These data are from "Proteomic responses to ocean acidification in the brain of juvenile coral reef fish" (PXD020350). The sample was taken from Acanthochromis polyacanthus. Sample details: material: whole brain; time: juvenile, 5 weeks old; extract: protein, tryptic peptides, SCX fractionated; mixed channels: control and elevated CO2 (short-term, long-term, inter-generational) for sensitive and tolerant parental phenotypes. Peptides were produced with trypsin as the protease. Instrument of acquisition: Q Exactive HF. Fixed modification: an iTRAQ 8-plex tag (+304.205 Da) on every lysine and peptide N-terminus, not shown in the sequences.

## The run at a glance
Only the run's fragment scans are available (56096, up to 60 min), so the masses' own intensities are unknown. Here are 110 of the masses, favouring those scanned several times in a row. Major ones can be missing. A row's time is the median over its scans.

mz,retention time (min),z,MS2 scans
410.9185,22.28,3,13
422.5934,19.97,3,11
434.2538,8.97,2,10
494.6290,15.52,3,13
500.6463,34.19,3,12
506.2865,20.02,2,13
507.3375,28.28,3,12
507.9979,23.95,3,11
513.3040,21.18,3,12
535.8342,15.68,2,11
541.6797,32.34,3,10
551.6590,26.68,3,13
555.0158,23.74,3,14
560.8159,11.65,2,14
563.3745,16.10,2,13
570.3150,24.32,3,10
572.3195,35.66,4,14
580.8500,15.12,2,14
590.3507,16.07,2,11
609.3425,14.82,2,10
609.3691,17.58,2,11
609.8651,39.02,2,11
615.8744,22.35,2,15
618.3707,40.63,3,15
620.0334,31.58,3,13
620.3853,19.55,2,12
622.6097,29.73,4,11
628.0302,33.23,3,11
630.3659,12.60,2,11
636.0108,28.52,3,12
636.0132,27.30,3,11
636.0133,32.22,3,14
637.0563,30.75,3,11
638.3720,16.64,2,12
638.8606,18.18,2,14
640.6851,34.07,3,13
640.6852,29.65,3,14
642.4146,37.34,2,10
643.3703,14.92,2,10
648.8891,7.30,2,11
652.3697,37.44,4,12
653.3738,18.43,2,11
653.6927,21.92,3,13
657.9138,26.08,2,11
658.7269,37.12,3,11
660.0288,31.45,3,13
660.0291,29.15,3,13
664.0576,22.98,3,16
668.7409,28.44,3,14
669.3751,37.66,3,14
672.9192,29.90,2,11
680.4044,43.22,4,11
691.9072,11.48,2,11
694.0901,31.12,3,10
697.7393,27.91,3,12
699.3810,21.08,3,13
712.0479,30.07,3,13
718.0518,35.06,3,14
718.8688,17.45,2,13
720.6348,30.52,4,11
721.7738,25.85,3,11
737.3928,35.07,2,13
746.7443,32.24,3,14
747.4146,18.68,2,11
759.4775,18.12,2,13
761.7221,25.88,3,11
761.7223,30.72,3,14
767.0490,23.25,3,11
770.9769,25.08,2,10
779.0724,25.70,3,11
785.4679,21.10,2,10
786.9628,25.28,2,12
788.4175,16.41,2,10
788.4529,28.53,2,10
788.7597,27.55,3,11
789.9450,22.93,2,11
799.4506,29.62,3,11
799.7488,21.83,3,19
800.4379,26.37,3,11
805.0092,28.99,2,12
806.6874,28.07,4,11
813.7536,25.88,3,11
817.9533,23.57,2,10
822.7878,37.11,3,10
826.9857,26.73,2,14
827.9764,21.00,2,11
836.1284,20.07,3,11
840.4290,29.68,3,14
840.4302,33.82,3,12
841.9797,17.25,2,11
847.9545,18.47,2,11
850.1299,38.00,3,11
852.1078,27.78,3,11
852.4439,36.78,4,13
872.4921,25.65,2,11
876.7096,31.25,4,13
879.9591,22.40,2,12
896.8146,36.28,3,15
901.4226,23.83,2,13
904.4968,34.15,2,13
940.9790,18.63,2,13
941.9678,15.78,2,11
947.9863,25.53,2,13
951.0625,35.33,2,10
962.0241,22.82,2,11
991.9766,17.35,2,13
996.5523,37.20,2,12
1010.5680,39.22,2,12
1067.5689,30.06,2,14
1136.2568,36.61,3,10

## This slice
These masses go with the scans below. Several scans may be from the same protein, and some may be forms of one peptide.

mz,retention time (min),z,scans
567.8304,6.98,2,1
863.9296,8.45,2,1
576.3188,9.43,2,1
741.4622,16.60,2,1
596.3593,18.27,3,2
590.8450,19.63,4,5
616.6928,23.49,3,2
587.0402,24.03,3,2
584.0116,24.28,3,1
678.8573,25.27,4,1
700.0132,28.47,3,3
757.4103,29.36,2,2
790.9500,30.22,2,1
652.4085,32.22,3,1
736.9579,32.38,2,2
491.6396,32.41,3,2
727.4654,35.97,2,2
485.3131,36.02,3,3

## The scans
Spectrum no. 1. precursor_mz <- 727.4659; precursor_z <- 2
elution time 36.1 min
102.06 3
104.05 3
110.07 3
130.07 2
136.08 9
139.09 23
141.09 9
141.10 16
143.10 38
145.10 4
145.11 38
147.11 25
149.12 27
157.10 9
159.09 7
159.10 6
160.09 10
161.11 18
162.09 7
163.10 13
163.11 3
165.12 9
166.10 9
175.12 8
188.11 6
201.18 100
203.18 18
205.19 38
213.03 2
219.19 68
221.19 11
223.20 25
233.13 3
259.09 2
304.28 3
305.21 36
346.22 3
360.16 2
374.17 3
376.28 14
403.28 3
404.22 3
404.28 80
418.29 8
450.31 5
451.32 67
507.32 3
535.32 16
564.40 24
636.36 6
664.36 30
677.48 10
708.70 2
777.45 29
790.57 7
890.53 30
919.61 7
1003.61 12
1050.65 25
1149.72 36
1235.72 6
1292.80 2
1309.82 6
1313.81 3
Peptide: VMELLLK
Est. probability: 99%
Annotated peaks: imm. E (102.06), imm. M (104.05), whole tag (305.21), MEL internal (374.17), a1 (376.28), b1 (404.28), y1 (451.32), a2 (507.32), b2 (535.32), y2 (564.40), a3 (636.36), b3 (664.36), y3 (677.48), b4 (777.45), y4 (790.57), b5 (890.53), y5 (919.61), b6 (1003.61), y6 (1050.65)

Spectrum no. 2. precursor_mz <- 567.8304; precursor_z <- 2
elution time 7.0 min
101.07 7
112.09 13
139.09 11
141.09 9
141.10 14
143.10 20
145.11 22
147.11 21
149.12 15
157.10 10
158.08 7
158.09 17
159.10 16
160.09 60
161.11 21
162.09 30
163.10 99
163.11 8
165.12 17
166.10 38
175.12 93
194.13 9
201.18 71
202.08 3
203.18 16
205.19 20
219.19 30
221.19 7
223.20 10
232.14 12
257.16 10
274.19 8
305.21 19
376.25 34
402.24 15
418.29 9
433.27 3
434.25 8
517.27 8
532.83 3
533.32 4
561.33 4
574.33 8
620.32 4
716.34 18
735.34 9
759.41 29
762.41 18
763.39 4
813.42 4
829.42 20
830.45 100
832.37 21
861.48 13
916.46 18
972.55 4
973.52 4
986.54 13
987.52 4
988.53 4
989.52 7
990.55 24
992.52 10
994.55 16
Peptide: AGQSNVVR
Est. probability: 99%
Annotated peaks: imm. Q (101.07), imm. R-NH3 (112.09), y1-NH3 (158.09), y1 (175.12), y2-NH3 (257.16), y2 (274.19), whole tag (305.21), b1 (376.25), b2 (433.27), a3 (533.32), b3 (561.33), y5 (574.33), y7 (759.41), b5 (762.41), b6 (861.48)

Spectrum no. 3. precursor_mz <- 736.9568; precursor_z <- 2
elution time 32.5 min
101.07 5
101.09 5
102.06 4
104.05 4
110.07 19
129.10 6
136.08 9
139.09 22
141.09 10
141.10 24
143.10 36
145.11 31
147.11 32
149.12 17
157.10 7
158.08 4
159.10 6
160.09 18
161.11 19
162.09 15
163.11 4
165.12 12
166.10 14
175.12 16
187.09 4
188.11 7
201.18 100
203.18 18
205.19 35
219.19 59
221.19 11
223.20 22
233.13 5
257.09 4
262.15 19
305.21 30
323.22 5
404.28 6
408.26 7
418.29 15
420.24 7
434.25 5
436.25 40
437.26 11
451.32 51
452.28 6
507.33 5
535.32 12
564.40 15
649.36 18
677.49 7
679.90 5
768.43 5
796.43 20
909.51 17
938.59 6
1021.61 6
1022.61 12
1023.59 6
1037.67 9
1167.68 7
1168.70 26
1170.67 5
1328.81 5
Peptide: MVNFLLK
Est. probability: 99%
Annotated peaks: imm. M (104.05), whole tag (305.21), a1 (408.26), b1 (436.25), y1 (451.32), a2 (507.33), b2 (535.32), y2 (564.40), b3 (649.36), y3 (677.49), a4 (768.43), b4 (796.43), b5 (909.51), y5 (938.59), b6 (1022.61), y6 (1037.67)

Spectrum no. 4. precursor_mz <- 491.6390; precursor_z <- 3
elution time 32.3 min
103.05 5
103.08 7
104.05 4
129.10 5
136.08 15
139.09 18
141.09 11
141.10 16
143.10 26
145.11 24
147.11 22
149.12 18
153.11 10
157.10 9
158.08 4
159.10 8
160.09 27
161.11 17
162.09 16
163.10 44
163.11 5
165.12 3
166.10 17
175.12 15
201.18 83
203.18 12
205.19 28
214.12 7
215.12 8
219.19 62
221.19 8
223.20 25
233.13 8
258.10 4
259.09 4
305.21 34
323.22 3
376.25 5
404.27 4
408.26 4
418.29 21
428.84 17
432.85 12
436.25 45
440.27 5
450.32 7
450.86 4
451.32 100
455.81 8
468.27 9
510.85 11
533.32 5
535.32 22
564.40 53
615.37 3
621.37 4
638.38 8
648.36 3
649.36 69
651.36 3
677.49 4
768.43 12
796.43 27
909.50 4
Same neutral mass as scan 3, in a different charge state and at about the same time. The peaks in common include scan 3's b1, b2, b3, b4, b5, y1, y2 and y3.
Peptide: MVNFLLK
Est. probability: 99%
Annotated peaks: imm. M (104.05), whole tag (305.21), a1 (408.26), b1 (436.25), y1 (451.32), b2 (535.32), y2 (564.40), a3 (621.37), b3 (649.36), y3 (677.49), a4 (768.43), b4 (796.43), b5 (909.50)

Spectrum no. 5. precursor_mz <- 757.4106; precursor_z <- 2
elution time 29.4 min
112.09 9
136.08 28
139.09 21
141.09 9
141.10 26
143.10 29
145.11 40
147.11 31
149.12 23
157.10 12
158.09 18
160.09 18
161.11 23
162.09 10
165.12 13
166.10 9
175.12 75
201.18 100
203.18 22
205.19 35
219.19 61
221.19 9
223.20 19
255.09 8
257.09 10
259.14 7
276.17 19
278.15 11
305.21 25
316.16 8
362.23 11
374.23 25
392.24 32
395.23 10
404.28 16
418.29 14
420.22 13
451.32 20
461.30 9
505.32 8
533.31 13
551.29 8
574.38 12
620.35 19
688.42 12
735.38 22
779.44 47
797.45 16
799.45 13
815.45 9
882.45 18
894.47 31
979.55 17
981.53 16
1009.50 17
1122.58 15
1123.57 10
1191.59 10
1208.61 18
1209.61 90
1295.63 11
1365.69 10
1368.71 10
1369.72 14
Peptide: SLDDFVLSSAR
Est. probability: 99%
Annotated peaks: imm. R-NH3 (112.09), y1-NH3 (158.09), y1 (175.12), whole tag (305.21), y3-NH3 (316.16), b1 (392.24), y4 (420.22), b2 (505.32), y5 (533.31), b3 (620.35), b4 (735.38), y7 (779.44), b5 (882.45), y8 (894.47), b6 (981.53), y9 (1009.50), y10 (1122.58)

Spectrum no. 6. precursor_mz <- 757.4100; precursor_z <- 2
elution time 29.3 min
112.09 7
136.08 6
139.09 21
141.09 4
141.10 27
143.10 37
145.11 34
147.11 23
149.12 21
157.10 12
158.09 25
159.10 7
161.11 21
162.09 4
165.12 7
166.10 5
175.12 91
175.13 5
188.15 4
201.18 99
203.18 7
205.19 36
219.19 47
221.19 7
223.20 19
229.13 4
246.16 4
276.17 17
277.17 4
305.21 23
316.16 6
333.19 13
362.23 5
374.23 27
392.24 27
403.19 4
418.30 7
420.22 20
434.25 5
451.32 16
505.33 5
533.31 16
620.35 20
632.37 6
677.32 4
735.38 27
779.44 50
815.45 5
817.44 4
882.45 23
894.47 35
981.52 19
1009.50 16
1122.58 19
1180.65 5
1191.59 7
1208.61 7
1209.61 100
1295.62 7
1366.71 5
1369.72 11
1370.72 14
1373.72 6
The same precursor as scan 5 and at about the same time. The peaks in common include scan 5's b6, y1, y4, y5, y7, y8, y9 and y10.
Peptide: SLDDFVLSSAR
Est. probability: 99%
Annotated peaks: imm. R-NH3 (112.09), y1-NH3 (158.09), y1 (175.12), y2-NH3 (229.13), y2 (246.16), y3-NH3 (316.16), y3 (333.19), b1 (392.24), y4-NH3 (403.19), y4 (420.22), b2 (505.33), y5 (533.31), b3 (620.35), y6 (632.37), b4 (735.38), y7 (779.44), b5 (882.45), y8 (894.47), b6 (981.52), y9 (1009.50), y10 (1122.58)

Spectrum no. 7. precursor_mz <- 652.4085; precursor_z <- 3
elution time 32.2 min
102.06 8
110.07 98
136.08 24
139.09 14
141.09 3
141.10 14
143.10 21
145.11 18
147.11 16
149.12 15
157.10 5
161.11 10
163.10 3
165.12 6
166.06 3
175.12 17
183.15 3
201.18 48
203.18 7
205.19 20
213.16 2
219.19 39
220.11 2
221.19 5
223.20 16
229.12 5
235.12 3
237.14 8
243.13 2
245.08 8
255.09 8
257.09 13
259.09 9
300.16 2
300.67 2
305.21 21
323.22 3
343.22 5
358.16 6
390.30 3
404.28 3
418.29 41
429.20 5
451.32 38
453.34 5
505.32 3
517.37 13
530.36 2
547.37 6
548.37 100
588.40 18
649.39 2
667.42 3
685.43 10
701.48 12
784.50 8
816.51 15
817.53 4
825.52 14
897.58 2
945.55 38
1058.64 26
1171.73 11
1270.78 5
Peptide: IVAIDEIIVHPK
Est. probability: 99%
Annotated peaks: imm. E (102.06), imm. H (110.07), IV internal (213.16), ID internal (229.12), HP internal (235.12), VH internal (237.14), EI internal (243.13), DE internal (245.08), AID internal (300.16), whole tag (305.21), y3++ (343.22), IDE internal (358.16), a1 (390.30), b1 (418.29), AIDE internal (429.20), y1 (451.32), b2 (517.37), y2-H2O (530.36), y2 (548.37), b3 (588.40), y3-H2O (667.42), y3 (685.43), b4 (701.48), y4 (784.50), b5 (816.51), y5 (897.58), b6 (945.55), b7 (1058.64), b8 (1171.73), b9 (1270.78)

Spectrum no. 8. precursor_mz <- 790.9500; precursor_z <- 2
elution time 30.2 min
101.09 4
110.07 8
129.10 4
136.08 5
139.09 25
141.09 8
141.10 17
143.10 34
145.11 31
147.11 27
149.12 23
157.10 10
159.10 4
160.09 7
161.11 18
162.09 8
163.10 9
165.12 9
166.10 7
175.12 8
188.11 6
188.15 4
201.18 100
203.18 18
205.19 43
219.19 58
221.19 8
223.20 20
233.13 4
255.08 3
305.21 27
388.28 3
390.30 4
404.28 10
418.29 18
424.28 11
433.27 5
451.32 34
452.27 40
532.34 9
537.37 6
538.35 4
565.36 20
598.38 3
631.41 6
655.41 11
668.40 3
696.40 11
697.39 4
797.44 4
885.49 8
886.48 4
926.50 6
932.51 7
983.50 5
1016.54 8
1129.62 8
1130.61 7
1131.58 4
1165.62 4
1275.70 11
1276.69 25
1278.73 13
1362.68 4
Peptide: FLMTEGFK
Est. probability: 99%
Annotated peaks: whole tag (305.21), a1 (424.28), y1 (451.32), b1 (452.27), a2 (537.37), b2 (565.36), y2 (598.38), y3 (655.41), a3 (668.40), b3 (696.40), b4 (797.44), y5 (885.49), b5 (926.50), y6 (1016.54), y7 (1129.62)

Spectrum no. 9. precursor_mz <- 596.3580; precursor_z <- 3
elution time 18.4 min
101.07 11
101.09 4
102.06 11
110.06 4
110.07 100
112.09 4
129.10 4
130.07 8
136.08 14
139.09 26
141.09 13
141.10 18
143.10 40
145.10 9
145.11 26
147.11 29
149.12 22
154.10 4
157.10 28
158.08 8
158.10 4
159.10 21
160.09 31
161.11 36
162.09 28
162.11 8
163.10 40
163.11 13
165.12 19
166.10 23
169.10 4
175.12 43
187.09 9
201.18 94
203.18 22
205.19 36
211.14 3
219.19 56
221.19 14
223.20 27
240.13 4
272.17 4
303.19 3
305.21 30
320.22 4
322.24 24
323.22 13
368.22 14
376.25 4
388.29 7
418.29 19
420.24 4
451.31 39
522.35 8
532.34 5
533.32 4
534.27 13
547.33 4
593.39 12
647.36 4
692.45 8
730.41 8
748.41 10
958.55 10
Peptide: NDITPLHVAAK
Est. probability: 99%
Annotated peaks: imm. H (110.07), whole tag (305.21), y1 (451.31), y2 (522.35), b2 (534.27), y3 (593.39), b3 (647.36), y4 (692.45), b4-H2O (730.41), b4 (748.41), b6 (958.55)

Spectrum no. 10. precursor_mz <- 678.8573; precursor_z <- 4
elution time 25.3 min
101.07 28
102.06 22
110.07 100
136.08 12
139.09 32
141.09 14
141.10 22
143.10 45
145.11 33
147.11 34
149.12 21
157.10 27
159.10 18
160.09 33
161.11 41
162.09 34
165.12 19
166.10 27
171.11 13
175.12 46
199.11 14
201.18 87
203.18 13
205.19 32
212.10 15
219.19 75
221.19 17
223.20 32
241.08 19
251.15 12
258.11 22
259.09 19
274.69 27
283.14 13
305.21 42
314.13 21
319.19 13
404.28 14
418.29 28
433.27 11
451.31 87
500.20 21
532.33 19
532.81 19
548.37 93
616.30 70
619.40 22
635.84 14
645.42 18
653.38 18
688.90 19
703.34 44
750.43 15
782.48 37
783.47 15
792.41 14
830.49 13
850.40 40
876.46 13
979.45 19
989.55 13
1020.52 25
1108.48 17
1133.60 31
Peptide: unknown

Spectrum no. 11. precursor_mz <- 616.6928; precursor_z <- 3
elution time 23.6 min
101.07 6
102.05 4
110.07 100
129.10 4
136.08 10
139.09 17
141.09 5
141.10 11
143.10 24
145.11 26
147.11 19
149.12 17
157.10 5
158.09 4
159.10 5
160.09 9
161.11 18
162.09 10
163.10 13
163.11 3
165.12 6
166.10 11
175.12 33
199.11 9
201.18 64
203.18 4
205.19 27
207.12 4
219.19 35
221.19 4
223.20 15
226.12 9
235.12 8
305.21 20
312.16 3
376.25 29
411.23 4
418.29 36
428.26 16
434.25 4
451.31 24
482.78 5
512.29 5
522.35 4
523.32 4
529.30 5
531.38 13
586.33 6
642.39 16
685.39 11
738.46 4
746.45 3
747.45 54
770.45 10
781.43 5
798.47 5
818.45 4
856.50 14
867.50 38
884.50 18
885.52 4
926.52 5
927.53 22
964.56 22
Peptide: LITDHPPQLTPGVR
Est. probability: 99%
Annotated peaks: imm. Q (101.07), imm. H (110.07), GV-CO internal (129.10), GV internal (157.10), y1-NH3 (158.09), y1 (175.12), TP internal (199.11), HP-CO internal (207.12), PQ internal (226.12), HP internal (235.12), y4-NH3 (411.23), b1 (418.29), y4 (428.26), y8++ (434.25), y9++ (482.78), y5-NH3 (512.29), y5 (529.30), b2 (531.38), y6 (642.39), b4 (747.45), y7 (770.45), y8 (867.50), b5 (884.50), y9 (964.56)

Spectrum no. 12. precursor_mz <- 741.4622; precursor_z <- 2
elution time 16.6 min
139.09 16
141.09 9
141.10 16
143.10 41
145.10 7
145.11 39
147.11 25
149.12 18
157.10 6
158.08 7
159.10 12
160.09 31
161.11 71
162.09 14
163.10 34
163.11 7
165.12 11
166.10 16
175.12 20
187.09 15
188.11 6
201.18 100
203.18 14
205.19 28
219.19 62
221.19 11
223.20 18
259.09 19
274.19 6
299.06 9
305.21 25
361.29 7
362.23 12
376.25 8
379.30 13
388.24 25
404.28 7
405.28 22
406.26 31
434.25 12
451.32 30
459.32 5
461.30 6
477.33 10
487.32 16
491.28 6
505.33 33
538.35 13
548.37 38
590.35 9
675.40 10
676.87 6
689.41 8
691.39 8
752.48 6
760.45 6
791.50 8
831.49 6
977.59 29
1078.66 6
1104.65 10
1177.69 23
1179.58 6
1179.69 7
Peptide: TVPQTISK
Est. probability: 99%
Annotated peaks: whole tag (305.21), b1 (406.26), y1 (451.32), a2 (477.33), b2-H2O (487.32), b2 (505.33), y2 (538.35), y4 (752.48), b5 (831.49), y6 (977.59)

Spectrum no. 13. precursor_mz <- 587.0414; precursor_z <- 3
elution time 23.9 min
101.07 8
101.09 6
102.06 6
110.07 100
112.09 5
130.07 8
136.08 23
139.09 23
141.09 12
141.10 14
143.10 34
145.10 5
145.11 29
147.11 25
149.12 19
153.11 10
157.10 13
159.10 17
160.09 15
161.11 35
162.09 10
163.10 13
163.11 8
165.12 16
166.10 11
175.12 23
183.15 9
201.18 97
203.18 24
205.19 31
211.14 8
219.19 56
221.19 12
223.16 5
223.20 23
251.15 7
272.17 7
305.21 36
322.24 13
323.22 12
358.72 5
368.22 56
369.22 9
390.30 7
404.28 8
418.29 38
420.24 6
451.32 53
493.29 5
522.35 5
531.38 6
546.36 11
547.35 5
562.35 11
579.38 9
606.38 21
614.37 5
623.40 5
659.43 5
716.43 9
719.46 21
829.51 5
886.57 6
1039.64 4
Peptide: STLIPILHQK at M+1
Est. probability: 99%
Annotated peaks: imm. Q (101.07), imm. H (110.07), whole tag (305.21), y3++ (358.72), y1 (451.32), b2 (493.29), y2-NH3 (562.35), y2 (579.38), b3 (606.38), y3 (716.43), b4 (719.46), y4 (829.51), y6 (1039.64)

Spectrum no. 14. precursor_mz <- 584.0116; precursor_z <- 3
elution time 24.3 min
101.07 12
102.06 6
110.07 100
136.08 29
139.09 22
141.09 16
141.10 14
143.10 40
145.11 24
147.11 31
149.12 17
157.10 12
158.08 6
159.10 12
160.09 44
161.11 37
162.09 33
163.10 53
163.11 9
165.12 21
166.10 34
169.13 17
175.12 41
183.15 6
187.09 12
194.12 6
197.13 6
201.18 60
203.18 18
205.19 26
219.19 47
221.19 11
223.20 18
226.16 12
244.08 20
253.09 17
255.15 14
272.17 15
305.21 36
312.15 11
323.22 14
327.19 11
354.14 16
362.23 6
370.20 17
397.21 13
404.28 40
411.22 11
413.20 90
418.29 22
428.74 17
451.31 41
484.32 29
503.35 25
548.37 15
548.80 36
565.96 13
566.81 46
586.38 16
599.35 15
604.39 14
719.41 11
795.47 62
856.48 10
Peptide: VVTHDVPVDVIPR
Est. probability: 99%
Annotated peaks: imm. H (110.07), y1 (175.12), y2-NH3 (255.15), y2 (272.17), whole tag (305.21), DVP internal (312.15), THD internal (354.14), b4-H2O++ (362.23), b1 (404.28), DVPV internal (411.22), b5++ (428.74), y4 (484.32), b2 (503.35), b3-H2O (586.38), y5 (599.35), y7 (795.47), b5 (856.48)

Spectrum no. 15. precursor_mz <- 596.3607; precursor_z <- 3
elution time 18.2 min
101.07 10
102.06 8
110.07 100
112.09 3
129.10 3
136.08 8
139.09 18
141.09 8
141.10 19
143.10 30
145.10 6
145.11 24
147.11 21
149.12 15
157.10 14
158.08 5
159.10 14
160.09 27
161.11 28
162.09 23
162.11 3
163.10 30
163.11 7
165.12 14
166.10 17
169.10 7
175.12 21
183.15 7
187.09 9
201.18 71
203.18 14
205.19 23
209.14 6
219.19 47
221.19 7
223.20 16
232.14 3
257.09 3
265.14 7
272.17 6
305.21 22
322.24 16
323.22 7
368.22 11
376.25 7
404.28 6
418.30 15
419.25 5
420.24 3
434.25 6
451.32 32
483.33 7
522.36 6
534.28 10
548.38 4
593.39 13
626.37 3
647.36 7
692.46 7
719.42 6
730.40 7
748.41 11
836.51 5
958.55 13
Same precursor as scan 9 and at about the same time. The peaks in common include that scan's b2, b3, b4, b6, y1, y2, y3 and y4.
Peptide: NDITPLHVAAK
Est. probability: 99%
Annotated peaks: imm. H (110.07), whole tag (305.21), b1 (419.25), y1 (451.32), y2 (522.36), b2 (534.28), y3 (593.39), b3 (647.36), y4 (692.46), b4-H2O (730.40), b4 (748.41), b6 (958.55)

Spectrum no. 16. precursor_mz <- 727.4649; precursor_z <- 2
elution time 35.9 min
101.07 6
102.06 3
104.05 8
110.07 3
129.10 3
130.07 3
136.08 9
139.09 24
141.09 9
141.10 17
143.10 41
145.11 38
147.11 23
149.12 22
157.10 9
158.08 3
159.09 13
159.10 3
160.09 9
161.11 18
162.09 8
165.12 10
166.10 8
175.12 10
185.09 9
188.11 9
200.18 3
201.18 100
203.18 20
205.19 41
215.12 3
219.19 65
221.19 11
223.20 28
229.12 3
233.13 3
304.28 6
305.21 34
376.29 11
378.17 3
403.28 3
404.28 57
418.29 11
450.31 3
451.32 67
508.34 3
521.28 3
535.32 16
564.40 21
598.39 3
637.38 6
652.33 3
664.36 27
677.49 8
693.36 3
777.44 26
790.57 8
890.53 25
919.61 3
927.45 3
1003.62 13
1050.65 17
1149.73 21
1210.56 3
The same precursor as scan 1 and at about the same time. The peaks in common include that scan's b5, b6, y1, y2, y3, y4, y5 and y6.
Peptide: VMELLLK
Est. probability: 99%
Annotated peaks: imm. E (102.06), imm. M (104.05), whole tag (305.21), a1 (376.29), b1 (404.28), y1 (451.32), b2 (535.32), y2 (564.40), b3 (664.36), y3 (677.49), b4 (777.44), y4 (790.57), b5 (890.53), y5 (919.61), b6 (1003.62), y6 (1050.65)

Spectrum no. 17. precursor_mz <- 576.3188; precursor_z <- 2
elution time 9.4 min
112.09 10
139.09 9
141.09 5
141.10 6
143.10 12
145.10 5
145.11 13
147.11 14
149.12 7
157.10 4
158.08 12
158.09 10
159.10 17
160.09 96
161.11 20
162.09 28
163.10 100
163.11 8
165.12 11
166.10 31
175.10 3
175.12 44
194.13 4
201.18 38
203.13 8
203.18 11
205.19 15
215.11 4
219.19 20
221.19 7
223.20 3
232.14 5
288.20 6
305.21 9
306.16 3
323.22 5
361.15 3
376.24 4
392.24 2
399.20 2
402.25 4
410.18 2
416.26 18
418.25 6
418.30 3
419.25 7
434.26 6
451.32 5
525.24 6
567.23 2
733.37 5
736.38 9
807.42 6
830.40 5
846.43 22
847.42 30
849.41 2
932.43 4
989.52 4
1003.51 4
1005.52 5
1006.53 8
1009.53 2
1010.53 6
Peptide: NTTDAIGR
Est. probability: 90%
Annotated peaks: imm. R-NH3 (112.09), y1-NH3 (158.09), y1 (175.12), y2-NH3 (215.11), y2 (232.14), y4 (416.26), b1 (419.25), b4 (736.38), b5 (807.42)

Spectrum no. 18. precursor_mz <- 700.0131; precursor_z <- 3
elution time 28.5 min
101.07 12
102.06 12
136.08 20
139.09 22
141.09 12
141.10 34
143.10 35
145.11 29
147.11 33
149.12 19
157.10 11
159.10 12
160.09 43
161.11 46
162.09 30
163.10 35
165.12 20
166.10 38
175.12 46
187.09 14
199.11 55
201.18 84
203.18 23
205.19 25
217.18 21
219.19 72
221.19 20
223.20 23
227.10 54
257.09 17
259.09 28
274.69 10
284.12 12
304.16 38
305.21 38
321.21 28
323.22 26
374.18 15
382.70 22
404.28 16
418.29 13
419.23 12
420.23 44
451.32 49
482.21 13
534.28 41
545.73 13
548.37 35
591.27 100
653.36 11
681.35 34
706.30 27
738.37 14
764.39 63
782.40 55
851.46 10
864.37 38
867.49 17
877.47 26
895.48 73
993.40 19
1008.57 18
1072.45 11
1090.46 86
Peptide: none found

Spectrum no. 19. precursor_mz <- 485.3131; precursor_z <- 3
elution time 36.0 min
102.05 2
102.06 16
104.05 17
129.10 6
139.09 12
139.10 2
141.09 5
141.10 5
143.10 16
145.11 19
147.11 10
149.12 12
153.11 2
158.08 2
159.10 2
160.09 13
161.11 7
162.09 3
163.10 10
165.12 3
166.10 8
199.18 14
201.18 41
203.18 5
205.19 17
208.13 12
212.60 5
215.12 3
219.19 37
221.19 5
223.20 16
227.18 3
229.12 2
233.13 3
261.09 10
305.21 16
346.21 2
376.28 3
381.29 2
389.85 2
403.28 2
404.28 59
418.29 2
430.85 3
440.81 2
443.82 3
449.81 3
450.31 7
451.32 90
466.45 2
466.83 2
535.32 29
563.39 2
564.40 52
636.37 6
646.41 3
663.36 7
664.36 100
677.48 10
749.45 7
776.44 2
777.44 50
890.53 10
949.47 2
The same neutral mass as scan 1, in a different charge state and at about the same time. Shared peaks include that scan's b1, b2, b3, b4, b5, y1, y2 and y3.
Peptide: VMELLLK
Est. probability: 99%
Annotated peaks: imm. E (102.06), imm. M (104.05), LL-CO internal (199.18), LL internal (227.18), ME internal (261.09), whole tag (305.21), a1 (376.28), b1 (404.28), y1 (451.32), b2 (535.32), y2 (564.40), a3 (636.37), b3 (664.36), y3 (677.48), a4 (749.45), b4 (777.44), b5 (890.53)

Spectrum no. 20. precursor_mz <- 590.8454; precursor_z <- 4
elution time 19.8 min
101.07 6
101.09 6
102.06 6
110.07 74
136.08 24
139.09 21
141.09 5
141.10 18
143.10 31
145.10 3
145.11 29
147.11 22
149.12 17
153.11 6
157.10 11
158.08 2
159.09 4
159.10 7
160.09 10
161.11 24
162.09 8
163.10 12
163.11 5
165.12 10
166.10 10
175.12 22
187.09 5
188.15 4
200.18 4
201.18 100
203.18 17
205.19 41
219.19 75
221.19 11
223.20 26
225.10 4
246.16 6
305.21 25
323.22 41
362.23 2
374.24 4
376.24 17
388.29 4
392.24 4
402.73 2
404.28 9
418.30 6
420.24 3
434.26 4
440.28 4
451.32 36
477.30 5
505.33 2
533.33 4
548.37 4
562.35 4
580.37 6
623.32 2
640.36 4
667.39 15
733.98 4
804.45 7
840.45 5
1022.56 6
Peptide: unidentified

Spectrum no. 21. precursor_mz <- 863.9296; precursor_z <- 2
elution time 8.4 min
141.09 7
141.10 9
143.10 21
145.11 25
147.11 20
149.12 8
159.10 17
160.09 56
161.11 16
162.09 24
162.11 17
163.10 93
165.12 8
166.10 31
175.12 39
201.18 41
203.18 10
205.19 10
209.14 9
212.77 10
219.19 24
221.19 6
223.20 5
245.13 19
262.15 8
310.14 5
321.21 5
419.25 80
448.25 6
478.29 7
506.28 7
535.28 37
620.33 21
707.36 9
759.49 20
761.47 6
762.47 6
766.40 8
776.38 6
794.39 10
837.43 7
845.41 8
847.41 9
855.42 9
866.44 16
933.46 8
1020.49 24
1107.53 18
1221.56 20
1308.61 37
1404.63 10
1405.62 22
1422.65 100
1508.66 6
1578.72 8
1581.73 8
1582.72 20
Peptide: NSNSSAPTESSVSR
Est. probability: 99%
Annotated peaks: y1 (175.12), y2-NH3 (245.13), y2 (262.15), b1 (419.25), y4 (448.25), a2 (478.29), b2 (506.28), y5 (535.28), b3 (620.33), b4 (707.36), a5 (766.40), b5-H2O (776.38), b5 (794.39), y8-NH3 (845.41), b6-H2O (847.41), parent-NH3++ (855.42), y9 (933.46), y10 (1020.49), y11 (1107.53), y12 (1221.56), y13 (1308.61)

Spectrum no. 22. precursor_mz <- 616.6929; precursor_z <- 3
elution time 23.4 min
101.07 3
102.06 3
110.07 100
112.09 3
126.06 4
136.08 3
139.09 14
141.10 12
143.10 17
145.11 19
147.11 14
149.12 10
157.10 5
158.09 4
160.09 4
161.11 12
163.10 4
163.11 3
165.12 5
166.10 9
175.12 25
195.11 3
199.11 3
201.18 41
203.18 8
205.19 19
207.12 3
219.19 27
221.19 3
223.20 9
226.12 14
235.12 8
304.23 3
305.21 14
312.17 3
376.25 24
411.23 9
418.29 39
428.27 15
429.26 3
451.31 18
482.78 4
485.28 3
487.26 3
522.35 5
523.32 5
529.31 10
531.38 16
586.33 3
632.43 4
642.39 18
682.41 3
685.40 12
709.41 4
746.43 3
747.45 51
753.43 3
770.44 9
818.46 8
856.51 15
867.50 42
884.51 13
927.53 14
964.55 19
The same precursor as scan 11 and at about the same time. The peaks in common include that scan's y1, y4, y5, y6, y7, y8, y9 and y9++.
Peptide: LITDHPPQLTPGVR
Est. probability: 99%
Annotated peaks: imm. Q (101.07), imm. H (110.07), imm. R-NH3 (112.09), GV internal (157.10), y1-NH3 (158.09), y1 (175.12), PP internal (195.11), TP internal (199.11), HP-CO internal (207.12), PQ internal (226.12), HP internal (235.12), y4-NH3 (411.23), b1 (418.29), y4 (428.27), y9++ (482.78), y5 (529.31), b2 (531.38), b3 (632.43), y6 (642.39), b4 (747.45), y7-NH3 (753.43), y7 (770.44), a5 (856.51), y8 (867.50), b5 (884.51), y9 (964.55)

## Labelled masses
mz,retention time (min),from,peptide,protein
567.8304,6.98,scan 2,AGQSNVVR,ANK3
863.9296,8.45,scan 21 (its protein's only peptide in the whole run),NSNSSAPTESSVSR,PDS5 cohesin associated factor A (A0A3Q1EPF1) (rests on one peptide)
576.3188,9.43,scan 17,NTTDAIGR,Enhancer of mRNA-decapping protein 4 (A0A3Q1GXM9)
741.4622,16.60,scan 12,TVPQTISK,Enhancer of mRNA-decapping protein 4 (A0A3Q1GXM9)
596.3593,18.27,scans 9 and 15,NDITPLHVAAK,a variant or close relative of ANK3
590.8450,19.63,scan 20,no label,-
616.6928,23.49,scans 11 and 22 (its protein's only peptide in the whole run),LITDHPPQLTPGVR,Phosphoserine phosphatase (A0A3Q1GDS6) (rests on one peptide)
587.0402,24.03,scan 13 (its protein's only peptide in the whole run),STLIPILHQK at M+1,PDS5 cohesin associated factor A (A0A3Q1EPF1) (rests on one peptide)
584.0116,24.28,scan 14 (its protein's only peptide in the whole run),VVTHDVPVDVIPR,Checkpoint protein (A0A3Q1HMG9) (rests on one peptide)
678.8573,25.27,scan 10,no label,-
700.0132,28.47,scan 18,no label,-
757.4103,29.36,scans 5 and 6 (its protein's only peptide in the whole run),SLDDFVLSSAR,PRA1 family protein (A0A3Q1EPF5) (rests on one peptide)
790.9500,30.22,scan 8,FLMTEGFK,Prothrombin (A0A3Q1GQL3)
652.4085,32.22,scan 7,IVAIDEIIVHPK,Prothrombin (A0A3Q1GQL3)
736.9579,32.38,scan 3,MVNFLLK,ANK3
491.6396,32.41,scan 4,MVNFLLK,ANK3
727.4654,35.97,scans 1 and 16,VMELLLK,ANK3
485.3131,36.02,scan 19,VMELLLK,ANK3

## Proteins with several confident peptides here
- Scans 1, 2, 3, 4, 9, 15, 16 and 19: 4 peptides of Ankyrin 3 (ANK3, A0A3Q1FZ25) or of its close relatives.
- Scans 7 and 8: 2 peptides of Prothrombin (A0A3Q1GQL3). These scans cover residues 433-444 and 483-490 of its 648 residues.
- Scans 12 and 17: 2 peptides of Enhancer of mRNA-decapping protein 4 (A0A3Q1GXM9). These scans cover residues 956-963 and 999-1006 of its 1304 residues.
- Scans 13 and 21: 2 peptides of PDS5 cohesin associated factor A (A0A3Q1EPF1). These scans cover residues 710-719 and 1175-1188 of its 1293 residues.